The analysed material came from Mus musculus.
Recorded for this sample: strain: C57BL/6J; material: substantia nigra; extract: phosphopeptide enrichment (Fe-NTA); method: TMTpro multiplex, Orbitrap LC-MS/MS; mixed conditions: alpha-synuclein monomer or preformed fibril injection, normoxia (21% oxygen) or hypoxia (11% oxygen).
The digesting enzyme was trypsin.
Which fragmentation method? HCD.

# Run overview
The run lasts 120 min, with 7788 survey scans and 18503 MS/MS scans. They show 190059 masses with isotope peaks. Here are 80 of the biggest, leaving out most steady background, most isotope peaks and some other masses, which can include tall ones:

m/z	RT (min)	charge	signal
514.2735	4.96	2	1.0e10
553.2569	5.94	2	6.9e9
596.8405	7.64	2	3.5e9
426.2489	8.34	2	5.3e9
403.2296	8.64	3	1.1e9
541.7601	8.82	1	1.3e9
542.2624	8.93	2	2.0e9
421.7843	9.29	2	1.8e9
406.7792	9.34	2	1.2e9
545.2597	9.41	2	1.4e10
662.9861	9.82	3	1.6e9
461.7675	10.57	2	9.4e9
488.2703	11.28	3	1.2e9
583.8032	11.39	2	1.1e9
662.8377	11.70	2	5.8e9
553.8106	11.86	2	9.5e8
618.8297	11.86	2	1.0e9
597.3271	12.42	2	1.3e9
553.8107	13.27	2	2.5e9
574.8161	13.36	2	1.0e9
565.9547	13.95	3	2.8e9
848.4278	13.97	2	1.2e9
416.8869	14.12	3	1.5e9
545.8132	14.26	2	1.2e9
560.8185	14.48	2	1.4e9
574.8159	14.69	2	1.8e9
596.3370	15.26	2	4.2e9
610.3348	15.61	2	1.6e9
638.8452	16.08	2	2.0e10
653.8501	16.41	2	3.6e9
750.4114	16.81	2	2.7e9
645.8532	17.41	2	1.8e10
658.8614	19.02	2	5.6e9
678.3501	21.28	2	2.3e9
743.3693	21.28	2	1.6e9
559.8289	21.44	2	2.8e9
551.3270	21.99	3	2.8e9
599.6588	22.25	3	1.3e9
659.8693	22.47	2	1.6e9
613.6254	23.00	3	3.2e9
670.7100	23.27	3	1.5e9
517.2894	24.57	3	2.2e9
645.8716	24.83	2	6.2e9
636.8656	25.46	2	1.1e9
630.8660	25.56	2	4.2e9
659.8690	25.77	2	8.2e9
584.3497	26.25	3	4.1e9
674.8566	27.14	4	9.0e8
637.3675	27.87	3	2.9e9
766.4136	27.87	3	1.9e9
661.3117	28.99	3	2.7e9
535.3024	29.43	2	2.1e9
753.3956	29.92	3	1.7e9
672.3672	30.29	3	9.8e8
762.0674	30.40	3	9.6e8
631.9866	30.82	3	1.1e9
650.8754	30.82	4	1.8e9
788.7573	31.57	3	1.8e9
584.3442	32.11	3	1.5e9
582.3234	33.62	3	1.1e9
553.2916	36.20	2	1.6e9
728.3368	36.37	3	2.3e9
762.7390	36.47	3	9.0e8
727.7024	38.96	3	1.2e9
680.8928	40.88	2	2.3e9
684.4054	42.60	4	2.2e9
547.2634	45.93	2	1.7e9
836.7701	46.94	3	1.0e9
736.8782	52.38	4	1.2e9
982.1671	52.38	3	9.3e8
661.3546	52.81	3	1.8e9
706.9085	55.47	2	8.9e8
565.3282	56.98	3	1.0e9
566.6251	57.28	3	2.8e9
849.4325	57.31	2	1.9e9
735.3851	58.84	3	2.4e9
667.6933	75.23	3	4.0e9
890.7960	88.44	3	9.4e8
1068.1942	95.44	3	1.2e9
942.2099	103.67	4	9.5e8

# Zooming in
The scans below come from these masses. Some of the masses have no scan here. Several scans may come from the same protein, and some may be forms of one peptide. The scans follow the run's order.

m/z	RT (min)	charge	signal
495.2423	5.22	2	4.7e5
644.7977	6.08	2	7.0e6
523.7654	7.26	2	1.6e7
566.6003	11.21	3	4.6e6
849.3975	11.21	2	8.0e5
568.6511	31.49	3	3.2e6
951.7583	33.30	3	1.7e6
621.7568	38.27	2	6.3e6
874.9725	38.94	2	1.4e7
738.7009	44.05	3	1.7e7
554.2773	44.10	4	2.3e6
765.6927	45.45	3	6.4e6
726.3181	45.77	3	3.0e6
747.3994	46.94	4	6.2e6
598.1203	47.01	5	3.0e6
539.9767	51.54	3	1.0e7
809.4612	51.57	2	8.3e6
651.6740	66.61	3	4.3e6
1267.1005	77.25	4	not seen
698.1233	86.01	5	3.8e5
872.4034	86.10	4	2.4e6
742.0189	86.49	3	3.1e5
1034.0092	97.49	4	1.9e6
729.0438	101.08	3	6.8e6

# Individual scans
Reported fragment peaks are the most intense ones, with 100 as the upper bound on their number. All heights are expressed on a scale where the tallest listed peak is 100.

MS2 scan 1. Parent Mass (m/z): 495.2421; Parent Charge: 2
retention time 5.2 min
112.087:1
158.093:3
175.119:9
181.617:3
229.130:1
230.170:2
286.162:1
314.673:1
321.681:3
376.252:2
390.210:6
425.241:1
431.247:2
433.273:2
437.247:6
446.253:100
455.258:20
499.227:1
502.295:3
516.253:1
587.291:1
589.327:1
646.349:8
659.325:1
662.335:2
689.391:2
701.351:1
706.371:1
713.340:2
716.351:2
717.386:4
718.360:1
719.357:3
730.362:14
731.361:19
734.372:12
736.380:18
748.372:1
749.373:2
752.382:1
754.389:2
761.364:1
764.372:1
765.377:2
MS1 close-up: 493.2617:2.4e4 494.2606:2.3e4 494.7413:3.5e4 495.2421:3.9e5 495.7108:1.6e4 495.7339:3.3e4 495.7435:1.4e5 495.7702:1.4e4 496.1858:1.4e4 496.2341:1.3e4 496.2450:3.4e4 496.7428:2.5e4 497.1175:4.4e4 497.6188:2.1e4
Candidate: (tmtpro)-AGS(ph)SGAR
Confidence: 0.95
Lower-ranked matches: none close
Interpreted peaks: 112.087 immonium R-NH3, 158.093 y1-NH3+, 175.119 y1+, 229.130 y2-NH3+, 376.252 b1+, 390.210 y4+, 433.273 b2+, 446.253 precursor-H3PO4++, 502.295 b3-H3PO4+, 516.253 y6-H3PO4+, 589.327 b4-H3PO4+, 646.349 b5-H3PO4+, 717.386 b6-H3PO4+

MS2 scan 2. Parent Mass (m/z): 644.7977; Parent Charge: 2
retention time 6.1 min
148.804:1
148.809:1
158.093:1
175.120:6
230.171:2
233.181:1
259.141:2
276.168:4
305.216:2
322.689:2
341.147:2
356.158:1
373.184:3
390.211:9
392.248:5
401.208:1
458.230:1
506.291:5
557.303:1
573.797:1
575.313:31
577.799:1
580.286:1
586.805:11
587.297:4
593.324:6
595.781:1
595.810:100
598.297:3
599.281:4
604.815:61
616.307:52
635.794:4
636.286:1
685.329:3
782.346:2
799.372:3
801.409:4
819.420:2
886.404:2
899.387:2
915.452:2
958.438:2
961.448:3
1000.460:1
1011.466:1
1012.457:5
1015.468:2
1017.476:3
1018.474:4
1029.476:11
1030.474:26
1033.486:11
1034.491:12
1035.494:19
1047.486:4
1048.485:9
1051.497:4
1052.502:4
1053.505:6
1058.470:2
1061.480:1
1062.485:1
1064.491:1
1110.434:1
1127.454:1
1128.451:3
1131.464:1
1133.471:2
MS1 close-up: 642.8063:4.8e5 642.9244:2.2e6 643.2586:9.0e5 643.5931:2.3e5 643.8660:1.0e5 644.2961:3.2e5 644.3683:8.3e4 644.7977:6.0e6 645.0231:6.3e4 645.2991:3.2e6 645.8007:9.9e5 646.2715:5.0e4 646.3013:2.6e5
Candidate: (tmtpro)-SNS(ph)PENTR
Confidence: 0.99
Lower-ranked matches: none close
Interpreted peaks: 158.093 y1-NH3+, 175.120 y1+, 259.141 y2-NH3+, 276.168 y2+, 305.216 cleaved tag, 341.147 internal PEN, 373.184 y3-NH3+, 390.211 y3+, 392.248 b1+, 506.291 b2+, 575.313 b3-H3PO4+, 595.810 precursor-H3PO4++, 598.297 y5-H2O+, 599.281 y5-NH3+, 616.307 y5+, 635.794 precursor-H2O++, 636.286 precursor-NH3++, 685.329 y6-H3PO4+, 799.372 y7-H3PO4+, 801.409 b5-H3PO4+, 899.387 b5+, 915.452 b6-H3PO4+

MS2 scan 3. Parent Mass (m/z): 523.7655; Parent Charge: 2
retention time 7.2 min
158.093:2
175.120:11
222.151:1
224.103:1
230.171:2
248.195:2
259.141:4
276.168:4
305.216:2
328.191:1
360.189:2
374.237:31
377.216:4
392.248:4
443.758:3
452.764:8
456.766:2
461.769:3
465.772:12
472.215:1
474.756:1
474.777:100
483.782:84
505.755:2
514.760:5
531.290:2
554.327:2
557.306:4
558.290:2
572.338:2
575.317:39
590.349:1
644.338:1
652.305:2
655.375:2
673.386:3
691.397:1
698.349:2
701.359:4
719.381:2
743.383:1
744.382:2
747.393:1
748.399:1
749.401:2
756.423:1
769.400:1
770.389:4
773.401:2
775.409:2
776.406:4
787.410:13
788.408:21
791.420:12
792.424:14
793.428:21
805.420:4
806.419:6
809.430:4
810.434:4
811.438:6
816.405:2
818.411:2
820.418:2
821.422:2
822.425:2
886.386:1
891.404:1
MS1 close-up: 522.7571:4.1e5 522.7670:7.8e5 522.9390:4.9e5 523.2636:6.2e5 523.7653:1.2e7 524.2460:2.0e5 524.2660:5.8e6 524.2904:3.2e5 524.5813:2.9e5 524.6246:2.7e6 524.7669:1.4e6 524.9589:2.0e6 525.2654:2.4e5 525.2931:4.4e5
Candidate: unknown

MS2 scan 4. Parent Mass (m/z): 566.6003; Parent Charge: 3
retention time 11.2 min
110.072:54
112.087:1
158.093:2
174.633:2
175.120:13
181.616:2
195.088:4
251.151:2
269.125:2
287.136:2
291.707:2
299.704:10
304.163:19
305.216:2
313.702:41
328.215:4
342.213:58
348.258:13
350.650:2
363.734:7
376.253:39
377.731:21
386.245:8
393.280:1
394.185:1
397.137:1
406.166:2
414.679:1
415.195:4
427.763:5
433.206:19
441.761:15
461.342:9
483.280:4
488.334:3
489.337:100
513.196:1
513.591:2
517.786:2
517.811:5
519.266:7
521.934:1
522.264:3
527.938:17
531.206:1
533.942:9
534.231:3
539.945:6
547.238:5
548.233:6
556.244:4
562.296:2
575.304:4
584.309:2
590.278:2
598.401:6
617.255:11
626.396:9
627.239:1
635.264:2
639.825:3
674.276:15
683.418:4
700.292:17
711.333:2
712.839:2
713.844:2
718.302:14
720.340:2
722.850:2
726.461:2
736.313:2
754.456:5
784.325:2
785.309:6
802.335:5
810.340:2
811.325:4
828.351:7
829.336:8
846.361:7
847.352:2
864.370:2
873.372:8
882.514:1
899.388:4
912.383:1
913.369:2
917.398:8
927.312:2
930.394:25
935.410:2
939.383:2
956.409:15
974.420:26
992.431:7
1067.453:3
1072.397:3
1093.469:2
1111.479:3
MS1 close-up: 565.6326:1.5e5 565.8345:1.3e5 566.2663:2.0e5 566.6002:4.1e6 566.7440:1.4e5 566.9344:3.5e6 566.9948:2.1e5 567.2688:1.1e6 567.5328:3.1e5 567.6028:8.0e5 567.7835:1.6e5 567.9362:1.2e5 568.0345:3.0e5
Candidate: (tmtpro)-ALHGAQT(ph)SDEER
Confidence: 0.85
Lower-ranked matches: (tmtpro)-ALHGAQTS(ph)DEER (0.10)
The site of the modification is ambiguous.
Interpreted peaks (first sequence): 110.072 immonium H, 112.087 immonium R-NH3, 158.093 y1-NH3+, 175.120 y1+, 195.088 internal HG, 251.151 internal LH, 287.136 y2-NH3+, 304.163 y2+, 305.216 cleaved tag, 313.702 b3++, 342.213 b4++, 348.258 a1+, 376.253 b1+, 377.731 b5++, 394.185 internal HGAQ, 415.195 y3-H2O+, 433.206 y3+, 441.761 b6++, 461.342 a2+, 483.280 b7-H3PO4++, 489.337 b2+, 531.206 y4-NH3+, 533.942 precursor-H3PO4+++, 548.233 y4+, 556.244 y10-H3PO4++, 584.309 b9-H3PO4++, 598.401 a3+, 617.255 y5-H2O+, 626.396 b3+, 635.264 y5+, 683.418 b4+, 718.302 y6-H3PO4+, 726.461 a5+, 754.456 b5+, 846.361 y7-H3PO4+, 882.514 b6+, 917.398 y8-H3PO4+, 927.312 y7-NH3+, 974.420 y9-H3PO4+, 1072.397 y9+, 1111.479 y10-H3PO4+

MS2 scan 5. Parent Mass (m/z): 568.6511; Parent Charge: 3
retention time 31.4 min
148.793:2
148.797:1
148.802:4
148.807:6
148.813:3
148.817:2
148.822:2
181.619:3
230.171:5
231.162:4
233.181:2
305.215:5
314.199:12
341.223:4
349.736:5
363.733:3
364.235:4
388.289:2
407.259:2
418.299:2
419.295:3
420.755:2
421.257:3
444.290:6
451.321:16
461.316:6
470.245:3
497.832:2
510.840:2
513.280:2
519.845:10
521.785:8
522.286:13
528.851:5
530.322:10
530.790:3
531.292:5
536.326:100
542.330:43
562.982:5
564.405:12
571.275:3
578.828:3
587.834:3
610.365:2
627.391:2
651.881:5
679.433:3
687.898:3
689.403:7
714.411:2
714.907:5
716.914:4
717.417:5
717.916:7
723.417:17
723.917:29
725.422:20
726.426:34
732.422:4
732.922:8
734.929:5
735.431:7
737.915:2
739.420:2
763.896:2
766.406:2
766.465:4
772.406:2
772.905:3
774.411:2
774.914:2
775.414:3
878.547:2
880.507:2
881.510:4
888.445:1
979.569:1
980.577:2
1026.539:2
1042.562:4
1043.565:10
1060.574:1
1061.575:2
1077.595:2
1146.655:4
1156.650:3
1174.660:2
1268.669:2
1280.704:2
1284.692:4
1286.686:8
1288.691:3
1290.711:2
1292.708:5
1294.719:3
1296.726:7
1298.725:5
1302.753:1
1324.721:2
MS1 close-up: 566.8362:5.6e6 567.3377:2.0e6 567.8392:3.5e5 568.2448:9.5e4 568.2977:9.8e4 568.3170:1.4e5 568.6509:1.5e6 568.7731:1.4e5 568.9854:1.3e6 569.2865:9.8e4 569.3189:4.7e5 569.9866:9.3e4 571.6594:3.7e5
Candidate: (tmtpro)-RPS(ph)VNSDLK(tmtpro)
Confidence: 0.90
Lower-ranked matches: none close
Interpreted peaks: 231.162 b1++, 305.215 cleaved tag, 314.199 b3-H3PO4++, 363.733 b4-H3PO4++, 420.755 b5-H3PO4++, 451.321 y1+, 461.316 b1+, 521.785 b7-H3PO4++, 564.405 y2+, 627.391 b3-H3PO4+, 679.433 y3+, 766.465 y4+, 880.507 y5+, 979.569 y6+, 1042.562 b7-H3PO4+

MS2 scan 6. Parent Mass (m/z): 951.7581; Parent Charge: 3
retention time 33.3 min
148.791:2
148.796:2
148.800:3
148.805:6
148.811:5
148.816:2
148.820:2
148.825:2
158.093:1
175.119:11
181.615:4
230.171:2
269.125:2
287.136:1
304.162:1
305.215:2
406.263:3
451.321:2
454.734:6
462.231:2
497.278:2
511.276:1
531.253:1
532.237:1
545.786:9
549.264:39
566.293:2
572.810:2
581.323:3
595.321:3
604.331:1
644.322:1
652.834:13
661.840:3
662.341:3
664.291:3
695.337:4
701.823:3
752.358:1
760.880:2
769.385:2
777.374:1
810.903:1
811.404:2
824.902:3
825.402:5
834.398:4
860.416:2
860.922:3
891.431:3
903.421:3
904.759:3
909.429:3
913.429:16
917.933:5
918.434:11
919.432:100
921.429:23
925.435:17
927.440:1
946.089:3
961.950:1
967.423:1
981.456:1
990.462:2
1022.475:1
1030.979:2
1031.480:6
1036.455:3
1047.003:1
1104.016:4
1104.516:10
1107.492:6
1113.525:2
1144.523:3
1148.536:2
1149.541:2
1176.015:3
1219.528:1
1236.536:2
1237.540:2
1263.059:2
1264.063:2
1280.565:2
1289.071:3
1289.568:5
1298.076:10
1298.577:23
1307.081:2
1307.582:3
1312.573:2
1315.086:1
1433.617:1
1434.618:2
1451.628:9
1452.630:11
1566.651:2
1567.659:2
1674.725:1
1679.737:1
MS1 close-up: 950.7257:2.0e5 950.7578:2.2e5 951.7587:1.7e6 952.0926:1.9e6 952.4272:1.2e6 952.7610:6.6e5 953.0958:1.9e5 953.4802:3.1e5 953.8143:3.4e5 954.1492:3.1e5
Candidate: (tmtpro)-TC(cam)EGRLS(ph)VDSQEADSGLDSGTER
Confidence: 0.99
Lower-ranked matches: none close
Interpreted peaks: 158.093 y1-NH3+, 175.119 y1+, 287.136 y2-NH3+, 304.162 y2+, 305.215 cleaved tag, 406.263 b1+, 454.734 b5++, 462.231 y4+, 511.276 b6++, 531.253 y5-H2O+, 532.237 y5-NH3+, 545.786 b7-H3PO4++, 549.264 y5+, 566.293 b2+, 595.321 b8-H3PO4++, 652.834 b9-H3PO4++, 664.291 y6+, 695.337 b3+, 701.823 b9++, 752.358 b4+, 777.374 y7+, 824.902 b12-H3PO4++, 825.402 b12-H3PO4++ isotope, 834.398 y8+, 860.416 b13-H3PO4++, 860.922 b13-H3PO4++ isotope, 891.431 b5-NH3+, 903.421 y9-H2O+, 917.933 b14-H3PO4++, 918.434 b14-H3PO4++ isotope, 921.429 y9+, 946.089 precursor-NH3+++, 1030.979 y20-H3PO4++, 1036.455 y10+, 1104.016 b18-H3PO4++, 1107.492 y11+, 1236.536 y12+, 1237.540 y12+ isotope, 1433.617 y14-H2O+, 1434.618 y14-H2O+ isotope, 1451.628 y14+, 1452.630 y14+ isotope, 1566.651 y15+, 1567.659 y15+ isotope

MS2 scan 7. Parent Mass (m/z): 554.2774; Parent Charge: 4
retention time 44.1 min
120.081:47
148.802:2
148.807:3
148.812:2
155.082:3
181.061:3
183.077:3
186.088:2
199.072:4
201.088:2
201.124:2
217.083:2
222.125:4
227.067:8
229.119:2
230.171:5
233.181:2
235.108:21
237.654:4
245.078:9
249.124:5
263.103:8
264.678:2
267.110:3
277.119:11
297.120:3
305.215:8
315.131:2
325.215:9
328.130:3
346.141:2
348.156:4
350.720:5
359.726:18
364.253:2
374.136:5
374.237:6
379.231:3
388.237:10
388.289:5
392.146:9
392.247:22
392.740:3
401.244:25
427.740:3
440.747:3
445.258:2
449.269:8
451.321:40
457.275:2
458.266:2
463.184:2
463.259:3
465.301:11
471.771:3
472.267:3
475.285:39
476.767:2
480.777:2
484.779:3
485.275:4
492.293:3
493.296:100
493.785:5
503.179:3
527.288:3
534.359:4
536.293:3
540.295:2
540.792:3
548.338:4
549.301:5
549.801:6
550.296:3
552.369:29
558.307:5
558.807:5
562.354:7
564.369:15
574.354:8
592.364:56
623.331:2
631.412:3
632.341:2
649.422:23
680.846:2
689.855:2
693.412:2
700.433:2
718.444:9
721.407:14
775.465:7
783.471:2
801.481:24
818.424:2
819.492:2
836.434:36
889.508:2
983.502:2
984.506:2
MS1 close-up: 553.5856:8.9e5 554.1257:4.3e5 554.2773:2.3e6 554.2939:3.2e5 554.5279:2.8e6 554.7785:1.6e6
Candidate: (tmtpro)-STVEDFEANTS(ph)PTK(tmtpro)
Confidence: 0.99
Lower-ranked matches: none close
Interpreted peaks: 120.081 immonium F, 183.077 internal EA-H2O, 186.088 internal AN, 201.088 internal EA, 201.124 internal TV, 217.083 internal ED-CO, 227.067 internal ED-H2O, 229.119 internal VE, 235.108 internal DF-CO, 245.078 internal ED, 249.124 internal FE-CO, 263.103 internal DF, 277.119 internal FE, 297.120 internal EAN-H2O, 305.215 cleaved tag, 315.131 internal EAN, 325.215 y3++, 348.156 internal FEA, 359.726 y4-H3PO4++, 364.253 a1+, 374.136 internal EDF-H2O, 392.146 internal EDF, 392.247 b1+, 451.321 y1+, 463.184 internal DFEA, 465.301 a2+, 475.285 b2-H2O+, 493.296 b2+, 534.359 y2-H2O+, 552.369 y2+, 564.369 a3+, 574.354 b3-H2O+, 592.364 b3+, 631.412 y3-H2O+, 649.422 y3+, 693.412 a4+, 718.444 y4-H3PO4+, 721.407 b4+, 818.424 b5-H2O+, 819.492 y5-H3PO4+, 836.434 b5+, 983.502 b6+, 984.506 b6+ isotope

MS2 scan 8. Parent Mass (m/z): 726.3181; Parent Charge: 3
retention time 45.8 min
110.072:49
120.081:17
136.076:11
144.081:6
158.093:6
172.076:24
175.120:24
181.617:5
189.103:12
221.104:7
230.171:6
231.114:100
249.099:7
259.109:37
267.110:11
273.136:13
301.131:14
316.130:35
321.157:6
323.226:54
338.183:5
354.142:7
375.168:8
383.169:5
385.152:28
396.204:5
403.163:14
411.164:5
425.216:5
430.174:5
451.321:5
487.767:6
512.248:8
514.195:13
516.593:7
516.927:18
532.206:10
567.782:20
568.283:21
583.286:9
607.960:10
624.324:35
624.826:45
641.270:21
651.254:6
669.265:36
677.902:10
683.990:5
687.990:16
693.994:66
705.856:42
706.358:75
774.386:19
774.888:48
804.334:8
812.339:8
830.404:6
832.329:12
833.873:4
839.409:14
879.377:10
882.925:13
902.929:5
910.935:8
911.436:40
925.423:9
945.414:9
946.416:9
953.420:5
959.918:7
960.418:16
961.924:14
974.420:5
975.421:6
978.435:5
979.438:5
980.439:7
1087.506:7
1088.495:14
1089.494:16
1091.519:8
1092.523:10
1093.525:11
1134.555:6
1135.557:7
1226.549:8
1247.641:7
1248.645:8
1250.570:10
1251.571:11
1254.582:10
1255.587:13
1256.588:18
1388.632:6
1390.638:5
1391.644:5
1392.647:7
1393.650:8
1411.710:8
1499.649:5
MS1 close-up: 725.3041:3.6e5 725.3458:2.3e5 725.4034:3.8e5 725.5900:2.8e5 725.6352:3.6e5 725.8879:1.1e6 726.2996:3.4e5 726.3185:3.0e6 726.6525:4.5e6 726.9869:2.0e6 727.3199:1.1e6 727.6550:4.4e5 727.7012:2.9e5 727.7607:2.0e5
Candidate: none found

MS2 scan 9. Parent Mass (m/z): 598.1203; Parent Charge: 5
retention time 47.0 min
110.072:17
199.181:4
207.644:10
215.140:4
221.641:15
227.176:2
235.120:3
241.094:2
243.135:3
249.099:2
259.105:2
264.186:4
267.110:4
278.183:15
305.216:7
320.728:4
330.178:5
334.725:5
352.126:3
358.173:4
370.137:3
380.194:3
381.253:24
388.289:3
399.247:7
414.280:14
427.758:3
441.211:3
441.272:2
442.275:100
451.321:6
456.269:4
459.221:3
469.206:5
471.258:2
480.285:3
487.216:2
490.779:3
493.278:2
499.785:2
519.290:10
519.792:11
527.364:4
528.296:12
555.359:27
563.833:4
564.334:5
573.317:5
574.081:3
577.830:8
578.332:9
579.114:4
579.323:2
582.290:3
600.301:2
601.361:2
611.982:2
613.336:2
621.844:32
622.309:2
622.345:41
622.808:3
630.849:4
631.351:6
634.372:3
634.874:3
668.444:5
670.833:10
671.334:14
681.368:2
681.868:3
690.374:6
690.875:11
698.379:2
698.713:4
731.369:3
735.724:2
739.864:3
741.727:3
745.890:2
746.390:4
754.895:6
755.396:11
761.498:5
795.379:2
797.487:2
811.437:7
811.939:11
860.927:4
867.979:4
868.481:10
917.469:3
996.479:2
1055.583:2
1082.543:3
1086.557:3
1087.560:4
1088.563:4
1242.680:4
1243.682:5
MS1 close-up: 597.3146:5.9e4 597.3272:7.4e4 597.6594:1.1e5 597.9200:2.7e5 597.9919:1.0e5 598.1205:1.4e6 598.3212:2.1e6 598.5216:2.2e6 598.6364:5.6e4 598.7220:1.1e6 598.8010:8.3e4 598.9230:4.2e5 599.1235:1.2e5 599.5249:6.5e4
Candidate: (tmtpro)-HILEGGSGVIIEHPGEES(ph)PGRK(tmtpro)
Confidence: 0.99
Lower-ranked matches: none close
Interpreted peaks: 110.072 immonium H, 199.181 internal IL-CO, 215.140 internal LE-CO, 221.641 b1++, 227.176 internal IL, 235.120 internal HP, 243.135 internal LE, 249.099 internal EH-H2O, 259.105 internal GGSG, 267.110 internal EH, 278.183 b2++, 305.216 cleaved tag, 334.725 b3++, 380.194 internal IEH, 381.253 y4++, 399.247 b4++, 414.280 a1+, 427.758 b5++, 442.275 b1+, 451.321 y1+, 456.269 b6++, 480.285 y6-H3PO4++, 490.779 b7-H2O++, 493.278 internal IIEH, 499.785 b7++, 519.290 b8-H2O++, 519.792 b8-H2O++ isotope, 527.364 a2+, 528.296 b8++, 555.359 b2+, 573.317 y8-H3PO4++, 577.830 b9++, 578.332 b9++ isotope, 621.844 y9-H3PO4++, 622.309 y8++, 622.345 y9-H3PO4++ isotope, 622.808 y8++ isotope, 634.372 b10++, 634.874 b10++ isotope, 668.444 b3+, 670.833 y9++, 671.334 y9++ isotope, 690.374 y10-H3PO4++, 754.895 y11-H3PO4++, 755.396 y11-H3PO4++ isotope, 761.498 y4+, 797.487 b4+, 811.437 y12-H3PO4++, 811.939 y12-H3PO4++ isotope, 867.979 y13-H3PO4++, 1055.583 b8+, 1242.680 y9-H3PO4+, 1243.682 y9-H3PO4+ isotope

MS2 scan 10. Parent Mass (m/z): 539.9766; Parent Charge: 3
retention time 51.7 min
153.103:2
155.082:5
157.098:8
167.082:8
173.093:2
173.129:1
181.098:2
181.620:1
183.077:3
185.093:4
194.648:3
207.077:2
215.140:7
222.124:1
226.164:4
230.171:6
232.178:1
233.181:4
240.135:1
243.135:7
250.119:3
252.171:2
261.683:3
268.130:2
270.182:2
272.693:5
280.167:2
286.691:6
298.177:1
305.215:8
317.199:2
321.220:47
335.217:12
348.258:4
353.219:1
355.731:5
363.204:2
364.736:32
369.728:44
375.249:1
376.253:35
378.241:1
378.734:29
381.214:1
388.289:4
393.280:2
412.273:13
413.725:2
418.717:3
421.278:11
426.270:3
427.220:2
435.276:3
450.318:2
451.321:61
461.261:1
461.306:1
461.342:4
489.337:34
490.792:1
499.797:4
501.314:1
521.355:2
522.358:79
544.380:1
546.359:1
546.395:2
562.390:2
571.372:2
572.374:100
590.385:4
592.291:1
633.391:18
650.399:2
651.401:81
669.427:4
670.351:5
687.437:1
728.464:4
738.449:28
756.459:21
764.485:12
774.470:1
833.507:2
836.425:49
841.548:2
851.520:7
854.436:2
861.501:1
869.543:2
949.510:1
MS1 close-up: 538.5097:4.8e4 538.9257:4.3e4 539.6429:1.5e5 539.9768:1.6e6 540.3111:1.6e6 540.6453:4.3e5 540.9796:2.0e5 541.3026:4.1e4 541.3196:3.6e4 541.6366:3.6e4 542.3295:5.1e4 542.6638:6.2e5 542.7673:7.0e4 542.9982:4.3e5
Candidate: (tmtpro)-ALT(ph)PSIEAK(tmtpro)
Confidence: 0.99
Lower-ranked matches: none close
Interpreted peaks: 157.098 internal PS-CO, 167.082 internal PS-H2O, 185.093 internal PS, 215.140 internal IE-CO, 226.164 y1++, 243.135 internal IE, 261.683 y2++, 280.167 internal PSI-H2O, 298.177 internal PSI, 305.215 cleaved tag, 317.199 y3-H2O++, 348.258 a1+, 376.253 b1+, 427.220 internal PSIE, 451.321 y1+, 461.342 a2+, 489.337 b2+, 522.358 y2+, 572.374 b3-H3PO4+, 633.391 y3-H2O+, 651.401 y3+, 669.427 b4-H3PO4+, 670.351 b3+, 756.459 b5-H3PO4+, 764.485 y4+, 833.507 y5-H2O+, 836.425 b5-H2O+, 851.520 y5+, 854.436 b5+, 869.543 b6-H3PO4+, 949.510 b6-H2O+

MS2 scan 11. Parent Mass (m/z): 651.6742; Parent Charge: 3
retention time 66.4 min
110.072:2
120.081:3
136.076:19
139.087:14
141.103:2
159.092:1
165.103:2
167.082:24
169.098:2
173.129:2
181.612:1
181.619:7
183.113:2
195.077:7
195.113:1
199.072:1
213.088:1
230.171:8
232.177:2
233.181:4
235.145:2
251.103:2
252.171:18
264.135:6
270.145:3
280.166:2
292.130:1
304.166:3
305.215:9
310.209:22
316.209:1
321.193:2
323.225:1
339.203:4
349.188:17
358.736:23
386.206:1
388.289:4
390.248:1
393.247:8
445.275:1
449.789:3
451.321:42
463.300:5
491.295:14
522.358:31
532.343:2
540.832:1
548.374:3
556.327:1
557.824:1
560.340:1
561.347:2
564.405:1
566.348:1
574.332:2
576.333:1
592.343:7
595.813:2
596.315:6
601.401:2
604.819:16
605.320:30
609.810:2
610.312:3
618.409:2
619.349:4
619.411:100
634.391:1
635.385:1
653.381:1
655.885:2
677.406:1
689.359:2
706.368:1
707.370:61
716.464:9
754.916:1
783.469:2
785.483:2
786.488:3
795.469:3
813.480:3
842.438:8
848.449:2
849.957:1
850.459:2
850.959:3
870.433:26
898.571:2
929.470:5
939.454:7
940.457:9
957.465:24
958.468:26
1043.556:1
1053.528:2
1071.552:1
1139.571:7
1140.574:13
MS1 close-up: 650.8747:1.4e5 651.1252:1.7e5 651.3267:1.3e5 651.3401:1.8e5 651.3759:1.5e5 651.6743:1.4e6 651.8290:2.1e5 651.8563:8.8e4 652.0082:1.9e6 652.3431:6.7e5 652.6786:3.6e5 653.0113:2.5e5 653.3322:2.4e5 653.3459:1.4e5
Candidate: (tmtpro)-WTDYSLS(ph)PPAK(tmtpro)
Confidence: 0.99
Lower-ranked matches: none close
Interpreted peaks: 136.076 immonium Y, 141.103 internal PA-CO, 159.092 immonium W, 169.098 internal PA, 195.113 internal PP, 251.103 internal YS, 305.215 cleaved tag, 310.209 y3++, 358.736 y4++, 393.247 y5-H3PO4++, 449.789 y6-H3PO4++, 451.321 y1+, 463.300 a1+, 491.295 b1+, 522.358 y2+, 574.332 b2-H2O+, 592.343 b2+, 601.401 y3-H2O+, 619.411 y3+, 689.359 b3-H2O+, 707.370 b3+, 716.464 y4+, 785.483 y5-H3PO4+, 842.438 a4+, 870.433 b4+, 898.571 y6-H3PO4+, 929.470 a5+, 939.454 b5-H2O+, 957.465 b5+, 958.468 b5+ isotope, 1139.571 b7-H3PO4+

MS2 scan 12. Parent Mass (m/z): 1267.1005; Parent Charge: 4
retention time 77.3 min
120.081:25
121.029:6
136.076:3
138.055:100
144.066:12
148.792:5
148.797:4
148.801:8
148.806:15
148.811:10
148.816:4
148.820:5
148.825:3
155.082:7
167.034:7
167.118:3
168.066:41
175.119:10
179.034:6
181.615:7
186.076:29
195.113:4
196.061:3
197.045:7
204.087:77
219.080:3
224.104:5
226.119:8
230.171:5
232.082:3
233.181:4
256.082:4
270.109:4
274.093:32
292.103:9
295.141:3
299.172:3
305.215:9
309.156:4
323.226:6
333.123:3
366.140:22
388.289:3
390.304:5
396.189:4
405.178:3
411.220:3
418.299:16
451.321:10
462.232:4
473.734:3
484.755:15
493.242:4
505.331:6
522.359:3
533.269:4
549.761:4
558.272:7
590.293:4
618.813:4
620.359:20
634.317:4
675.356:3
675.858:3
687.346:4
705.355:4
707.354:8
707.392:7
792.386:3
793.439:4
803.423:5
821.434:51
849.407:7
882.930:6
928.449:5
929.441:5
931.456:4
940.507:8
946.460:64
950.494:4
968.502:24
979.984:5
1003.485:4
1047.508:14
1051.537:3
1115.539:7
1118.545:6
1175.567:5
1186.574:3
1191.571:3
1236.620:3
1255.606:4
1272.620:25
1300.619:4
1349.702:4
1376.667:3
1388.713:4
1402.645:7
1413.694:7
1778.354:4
Candidate: no peptide assigned

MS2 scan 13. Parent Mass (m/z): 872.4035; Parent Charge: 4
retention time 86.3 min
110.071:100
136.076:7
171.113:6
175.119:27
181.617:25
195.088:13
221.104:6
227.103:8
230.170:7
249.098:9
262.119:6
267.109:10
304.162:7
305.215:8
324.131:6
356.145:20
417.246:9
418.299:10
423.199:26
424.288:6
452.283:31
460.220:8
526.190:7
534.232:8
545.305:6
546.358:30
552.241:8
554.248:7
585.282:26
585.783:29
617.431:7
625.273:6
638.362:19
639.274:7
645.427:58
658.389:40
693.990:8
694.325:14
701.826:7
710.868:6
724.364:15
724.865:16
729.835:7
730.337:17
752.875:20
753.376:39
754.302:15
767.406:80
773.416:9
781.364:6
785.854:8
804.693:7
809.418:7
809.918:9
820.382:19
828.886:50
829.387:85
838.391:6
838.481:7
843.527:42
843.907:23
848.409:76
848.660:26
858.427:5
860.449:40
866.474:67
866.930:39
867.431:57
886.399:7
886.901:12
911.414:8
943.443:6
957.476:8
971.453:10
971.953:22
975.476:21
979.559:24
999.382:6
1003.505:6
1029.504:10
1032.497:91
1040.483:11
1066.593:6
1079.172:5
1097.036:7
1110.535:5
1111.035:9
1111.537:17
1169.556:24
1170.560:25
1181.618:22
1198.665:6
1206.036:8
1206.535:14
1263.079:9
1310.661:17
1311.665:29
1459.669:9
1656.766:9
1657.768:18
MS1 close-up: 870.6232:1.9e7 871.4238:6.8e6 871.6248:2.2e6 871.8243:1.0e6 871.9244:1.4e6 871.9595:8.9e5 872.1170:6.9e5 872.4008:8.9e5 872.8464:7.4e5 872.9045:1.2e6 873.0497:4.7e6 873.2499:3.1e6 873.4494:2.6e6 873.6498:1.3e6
Candidate: (tmtpro)-FWEVISDEHGIDPTGS(ph)YHGDSDLQLER
Confidence: 0.95
Lower-ranked matches: none close
Interpreted peaks: 110.071 immonium H, 136.076 immonium Y, 171.113 internal GI, 175.119 y1+, 195.088 internal HG, 249.098 internal EH-H2O, 267.109 internal EH, 304.162 y2+, 305.215 cleaved tag, 324.131 internal EHG, 417.246 y3+, 423.199 internal HGID, 424.288 a1+, 452.283 b1+, 545.305 y4+, 585.282 y10++, 585.783 y10++ isotope, 638.362 b2+, 658.389 y5+, 724.364 b9++, 724.865 b9++ isotope, 729.835 y13-H3PO4++, 752.875 b10++, 767.406 b3+, 773.416 y6+, 809.418 b11++, 809.918 b11++ isotope, 828.886 y15-H3PO4++, 829.387 y15-H3PO4++ isotope, 838.481 a4+, 860.449 y7+, 866.474 b4+, 866.930 b12++, 867.431 b12++ isotope, 886.399 y16-H3PO4++, 886.901 y16-H3PO4++ isotope, 971.453 y18-H3PO4++, 971.953 y18-H3PO4++ isotope, 975.476 y8+, 979.559 b5+, 1032.497 y9+, 1066.593 b6+, 1110.535 b17-H3PO4++, 1111.035 b17-H3PO4++ isotope, 1111.537 b17-H3PO4++ 2nd isotope, 1169.556 y10+, 1170.560 y10+ isotope, 1181.618 b7+, 1310.661 b8+

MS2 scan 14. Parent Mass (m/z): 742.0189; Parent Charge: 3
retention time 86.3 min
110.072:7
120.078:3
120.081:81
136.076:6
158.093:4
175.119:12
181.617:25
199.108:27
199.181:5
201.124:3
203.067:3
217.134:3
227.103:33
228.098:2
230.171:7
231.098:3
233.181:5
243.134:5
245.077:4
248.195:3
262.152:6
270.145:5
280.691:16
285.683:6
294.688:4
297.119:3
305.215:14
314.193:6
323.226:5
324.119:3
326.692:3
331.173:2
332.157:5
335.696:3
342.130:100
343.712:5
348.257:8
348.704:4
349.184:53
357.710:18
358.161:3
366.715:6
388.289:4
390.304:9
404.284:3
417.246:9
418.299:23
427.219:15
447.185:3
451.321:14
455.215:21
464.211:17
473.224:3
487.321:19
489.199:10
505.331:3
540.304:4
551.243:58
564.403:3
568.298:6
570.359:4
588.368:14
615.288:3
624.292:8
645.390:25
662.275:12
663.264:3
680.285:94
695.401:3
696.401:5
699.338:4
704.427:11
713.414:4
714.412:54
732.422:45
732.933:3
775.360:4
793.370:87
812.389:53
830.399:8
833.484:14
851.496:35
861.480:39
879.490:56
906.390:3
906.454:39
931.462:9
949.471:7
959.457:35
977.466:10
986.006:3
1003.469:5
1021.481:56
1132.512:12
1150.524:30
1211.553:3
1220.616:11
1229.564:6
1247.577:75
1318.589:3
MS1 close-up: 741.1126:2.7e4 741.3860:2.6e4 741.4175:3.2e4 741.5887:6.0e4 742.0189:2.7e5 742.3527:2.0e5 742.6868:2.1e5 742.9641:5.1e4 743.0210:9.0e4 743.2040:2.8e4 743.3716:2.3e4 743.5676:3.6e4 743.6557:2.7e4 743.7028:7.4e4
Candidate: (tmtpro)-LST(ph)GSFPEDLLESDSSR
Confidence: 0.65
Lower-ranked matches: (tmtpro)-LS(ph)TGSFPEDLLESDSSR (0.35)
The site of the modification is ambiguous.
Interpreted peaks (first sequence): 120.081 immonium F, 158.093 y1-NH3+, 175.119 y1+, 199.108 internal PE-CO, 203.067 internal SD, 227.103 internal PE, 243.134 internal LE, 245.077 internal ED, 262.152 y2+, 305.215 cleaved tag, 324.119 internal PED-H2O, 331.173 y3-H2O+, 332.157 y3-NH3+, 342.130 internal PED, 349.184 y3+, 358.161 internal EDL, 390.304 a1+, 418.299 b1+, 447.185 y4-NH3+, 455.215 internal PEDL, 464.211 y4+, 487.321 b2-H2O+, 489.199 internal FPED, 505.331 b2+, 551.243 y5+, 568.298 internal PEDLL, 588.368 b3-H3PO4+, 615.288 y11-H2O++, 624.292 y11++, 645.390 b4-H3PO4+, 662.275 y6-H2O+, 663.264 y6-NH3+, 680.285 y6+, 732.422 b5-H3PO4+, 775.360 y7-H2O+, 793.370 y7+, 812.389 b5-H2O+, 830.399 b5+, 879.490 b6-H3PO4+, 906.454 y8+, 949.471 a6+, 959.457 b6-H2O+, 977.466 b6+, 1003.469 y9-H2O+, 1021.481 y9+, 1132.512 y10-H2O+, 1150.524 y10+, 1220.616 b9-H3PO4+, 1229.564 y11-H2O+, 1247.577 y11+, 1318.589 b9+

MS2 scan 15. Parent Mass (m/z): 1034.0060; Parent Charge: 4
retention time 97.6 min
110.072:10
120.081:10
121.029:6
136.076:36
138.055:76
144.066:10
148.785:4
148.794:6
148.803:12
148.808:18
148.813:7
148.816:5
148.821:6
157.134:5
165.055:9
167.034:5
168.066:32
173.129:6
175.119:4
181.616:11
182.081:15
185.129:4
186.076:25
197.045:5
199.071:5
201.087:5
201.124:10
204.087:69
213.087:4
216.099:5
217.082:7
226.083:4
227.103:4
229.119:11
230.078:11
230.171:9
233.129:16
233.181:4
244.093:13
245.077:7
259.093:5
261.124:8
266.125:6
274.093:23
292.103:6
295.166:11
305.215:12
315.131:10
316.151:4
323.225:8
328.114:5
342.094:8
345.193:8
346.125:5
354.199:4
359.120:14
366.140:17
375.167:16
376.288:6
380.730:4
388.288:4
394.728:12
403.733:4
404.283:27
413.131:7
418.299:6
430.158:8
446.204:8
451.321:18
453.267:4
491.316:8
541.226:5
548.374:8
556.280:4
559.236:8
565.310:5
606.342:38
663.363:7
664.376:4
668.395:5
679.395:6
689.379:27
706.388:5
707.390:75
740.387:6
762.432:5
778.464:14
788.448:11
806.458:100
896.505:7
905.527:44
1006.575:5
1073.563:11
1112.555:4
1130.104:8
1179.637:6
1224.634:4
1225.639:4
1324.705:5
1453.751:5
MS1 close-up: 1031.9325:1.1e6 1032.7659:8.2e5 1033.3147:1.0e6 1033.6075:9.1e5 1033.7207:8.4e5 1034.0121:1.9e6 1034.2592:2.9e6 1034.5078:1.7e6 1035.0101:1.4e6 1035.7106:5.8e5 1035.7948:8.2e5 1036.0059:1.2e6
Candidate: (tmtpro)-VSDTVVEPYNATLSVHQLVENTDETYSIDNEALY
Confidence: 0.60
Lower-ranked matches: none close
Interpreted peaks: 110.072 immonium H, 136.076 immonium Y, 182.081 y1+, 295.166 y2+, 305.215 cleaved tag, 315.131 internal NEA, 316.151 internal DTV, 328.114 internal TDE-H2O, 346.125 internal TDE, 359.120 internal DNE, 375.167 internal PYN, 376.288 a1+, 404.283 b1+, 430.158 internal DNEA, 446.204 internal PYNA, 491.316 b2+, 606.342 b3+, 679.395 a4+, 689.379 b4-H2O+, 707.390 b4+, 778.464 a5+, 788.448 b5-H2O+, 806.458 b5+, 905.527 b6+

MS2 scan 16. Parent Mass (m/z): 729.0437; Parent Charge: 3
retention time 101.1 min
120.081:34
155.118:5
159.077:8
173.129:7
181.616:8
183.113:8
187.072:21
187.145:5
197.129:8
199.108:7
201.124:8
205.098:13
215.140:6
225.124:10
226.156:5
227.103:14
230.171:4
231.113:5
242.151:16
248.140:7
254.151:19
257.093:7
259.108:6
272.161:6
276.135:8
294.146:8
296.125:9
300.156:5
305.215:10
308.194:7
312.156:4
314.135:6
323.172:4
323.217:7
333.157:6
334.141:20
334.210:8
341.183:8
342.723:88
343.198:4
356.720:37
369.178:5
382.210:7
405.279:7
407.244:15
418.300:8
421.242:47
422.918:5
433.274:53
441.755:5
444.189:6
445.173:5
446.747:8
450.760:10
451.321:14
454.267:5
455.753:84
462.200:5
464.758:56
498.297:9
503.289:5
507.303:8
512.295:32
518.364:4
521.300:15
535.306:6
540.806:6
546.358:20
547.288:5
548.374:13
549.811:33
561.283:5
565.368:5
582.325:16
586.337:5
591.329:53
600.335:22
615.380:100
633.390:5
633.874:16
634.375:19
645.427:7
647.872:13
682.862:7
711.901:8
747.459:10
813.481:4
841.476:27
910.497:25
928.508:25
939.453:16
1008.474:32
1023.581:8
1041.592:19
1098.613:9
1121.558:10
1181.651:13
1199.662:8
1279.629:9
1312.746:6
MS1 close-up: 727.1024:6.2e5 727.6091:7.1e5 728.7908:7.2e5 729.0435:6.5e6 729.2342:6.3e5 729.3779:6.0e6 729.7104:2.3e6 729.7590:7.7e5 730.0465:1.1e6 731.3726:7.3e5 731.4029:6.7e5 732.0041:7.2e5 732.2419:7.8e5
Candidate: no peptide assigned

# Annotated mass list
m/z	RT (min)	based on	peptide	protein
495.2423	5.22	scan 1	(tmtpro)-AGS(ph)SGAR	Plppr4
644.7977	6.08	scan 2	(tmtpro)-SNS(ph)PENTR	Plppr4
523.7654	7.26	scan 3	unknown	-
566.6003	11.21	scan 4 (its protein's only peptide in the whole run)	(tmtpro)-ALHGAQT(ph)SDEER (site uncertain)	Slirp (rests on one peptide)
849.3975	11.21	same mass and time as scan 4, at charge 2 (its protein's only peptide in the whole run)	(tmtpro)-ALHGAQT(ph)SDEER (site uncertain)	Slirp (rests on one peptide)
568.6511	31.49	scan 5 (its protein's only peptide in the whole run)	(tmtpro)-RPS(ph)VNSDLK(tmtpro)	Rasd2 (rests on one peptide)
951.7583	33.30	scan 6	(tmtpro)-TC(cam)EGRLS(ph)VDSQEADSGLDSGTER	Arhgef11
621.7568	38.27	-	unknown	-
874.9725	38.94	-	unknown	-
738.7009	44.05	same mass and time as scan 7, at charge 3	(tmtpro)-STVEDFEANTS(ph)PTK(tmtpro)	Fam171b
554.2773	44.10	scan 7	(tmtpro)-STVEDFEANTS(ph)PTK(tmtpro)	Fam171b
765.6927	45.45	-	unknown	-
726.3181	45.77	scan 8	unknown	-
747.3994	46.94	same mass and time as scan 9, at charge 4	(tmtpro)-HILEGGSGVIIEHPGEES(ph)PGRK(tmtpro)	Fam171b
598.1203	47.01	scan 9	(tmtpro)-HILEGGSGVIIEHPGEES(ph)PGRK(tmtpro)	Fam171b
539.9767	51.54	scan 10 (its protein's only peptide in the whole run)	(tmtpro)-ALT(ph)PSIEAK(tmtpro)	Atxn2 (rests on one peptide)
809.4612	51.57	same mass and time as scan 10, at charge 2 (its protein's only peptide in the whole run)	(tmtpro)-ALT(ph)PSIEAK(tmtpro)	Atxn2 (rests on one peptide)
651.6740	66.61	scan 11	(tmtpro)-WTDYSLS(ph)PPAK(tmtpro)	Arhgef11
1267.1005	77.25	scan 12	unknown	-
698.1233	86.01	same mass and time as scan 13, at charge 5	(tmtpro)-FWEVISDEHGIDPTGS(ph)YHGDSDLQLER	Tubb2a (or a close relative)
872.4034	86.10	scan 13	(tmtpro)-FWEVISDEHGIDPTGS(ph)YHGDSDLQLER	Tubb2a (or a close relative)
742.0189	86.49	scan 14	(tmtpro)-LST(ph)GSFPEDLLESDSSR (site uncertain)	Arhgef11
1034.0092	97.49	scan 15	(tmtpro)-VSDTVVEPYNATLSVHQLVENTDETYSIDNEALY (uncertain)	Tubb2a, if the peptide is right
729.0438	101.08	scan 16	unknown	-

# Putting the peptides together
- Scans 1 and 2: 2 peptides of Phospholipid phosphatase-related protein type 4 (Plppr4, Q7TME0). These scans cover residues 4-10 and 744-751 of its 766 residues.
- Scans 6, 11 and 14: 3 peptides of Rho guanine nucleotide exchange factor 11 (Arhgef11, Q68FM7). These scans cover residues 247-269, 618-634 and 1504-1514 of its 1552 residues.
- Scans 7 and 9: 2 peptides of Protein FAM171B (Fam171b, Q14CH0). These scans cover residues 760-795 of its 825 residues.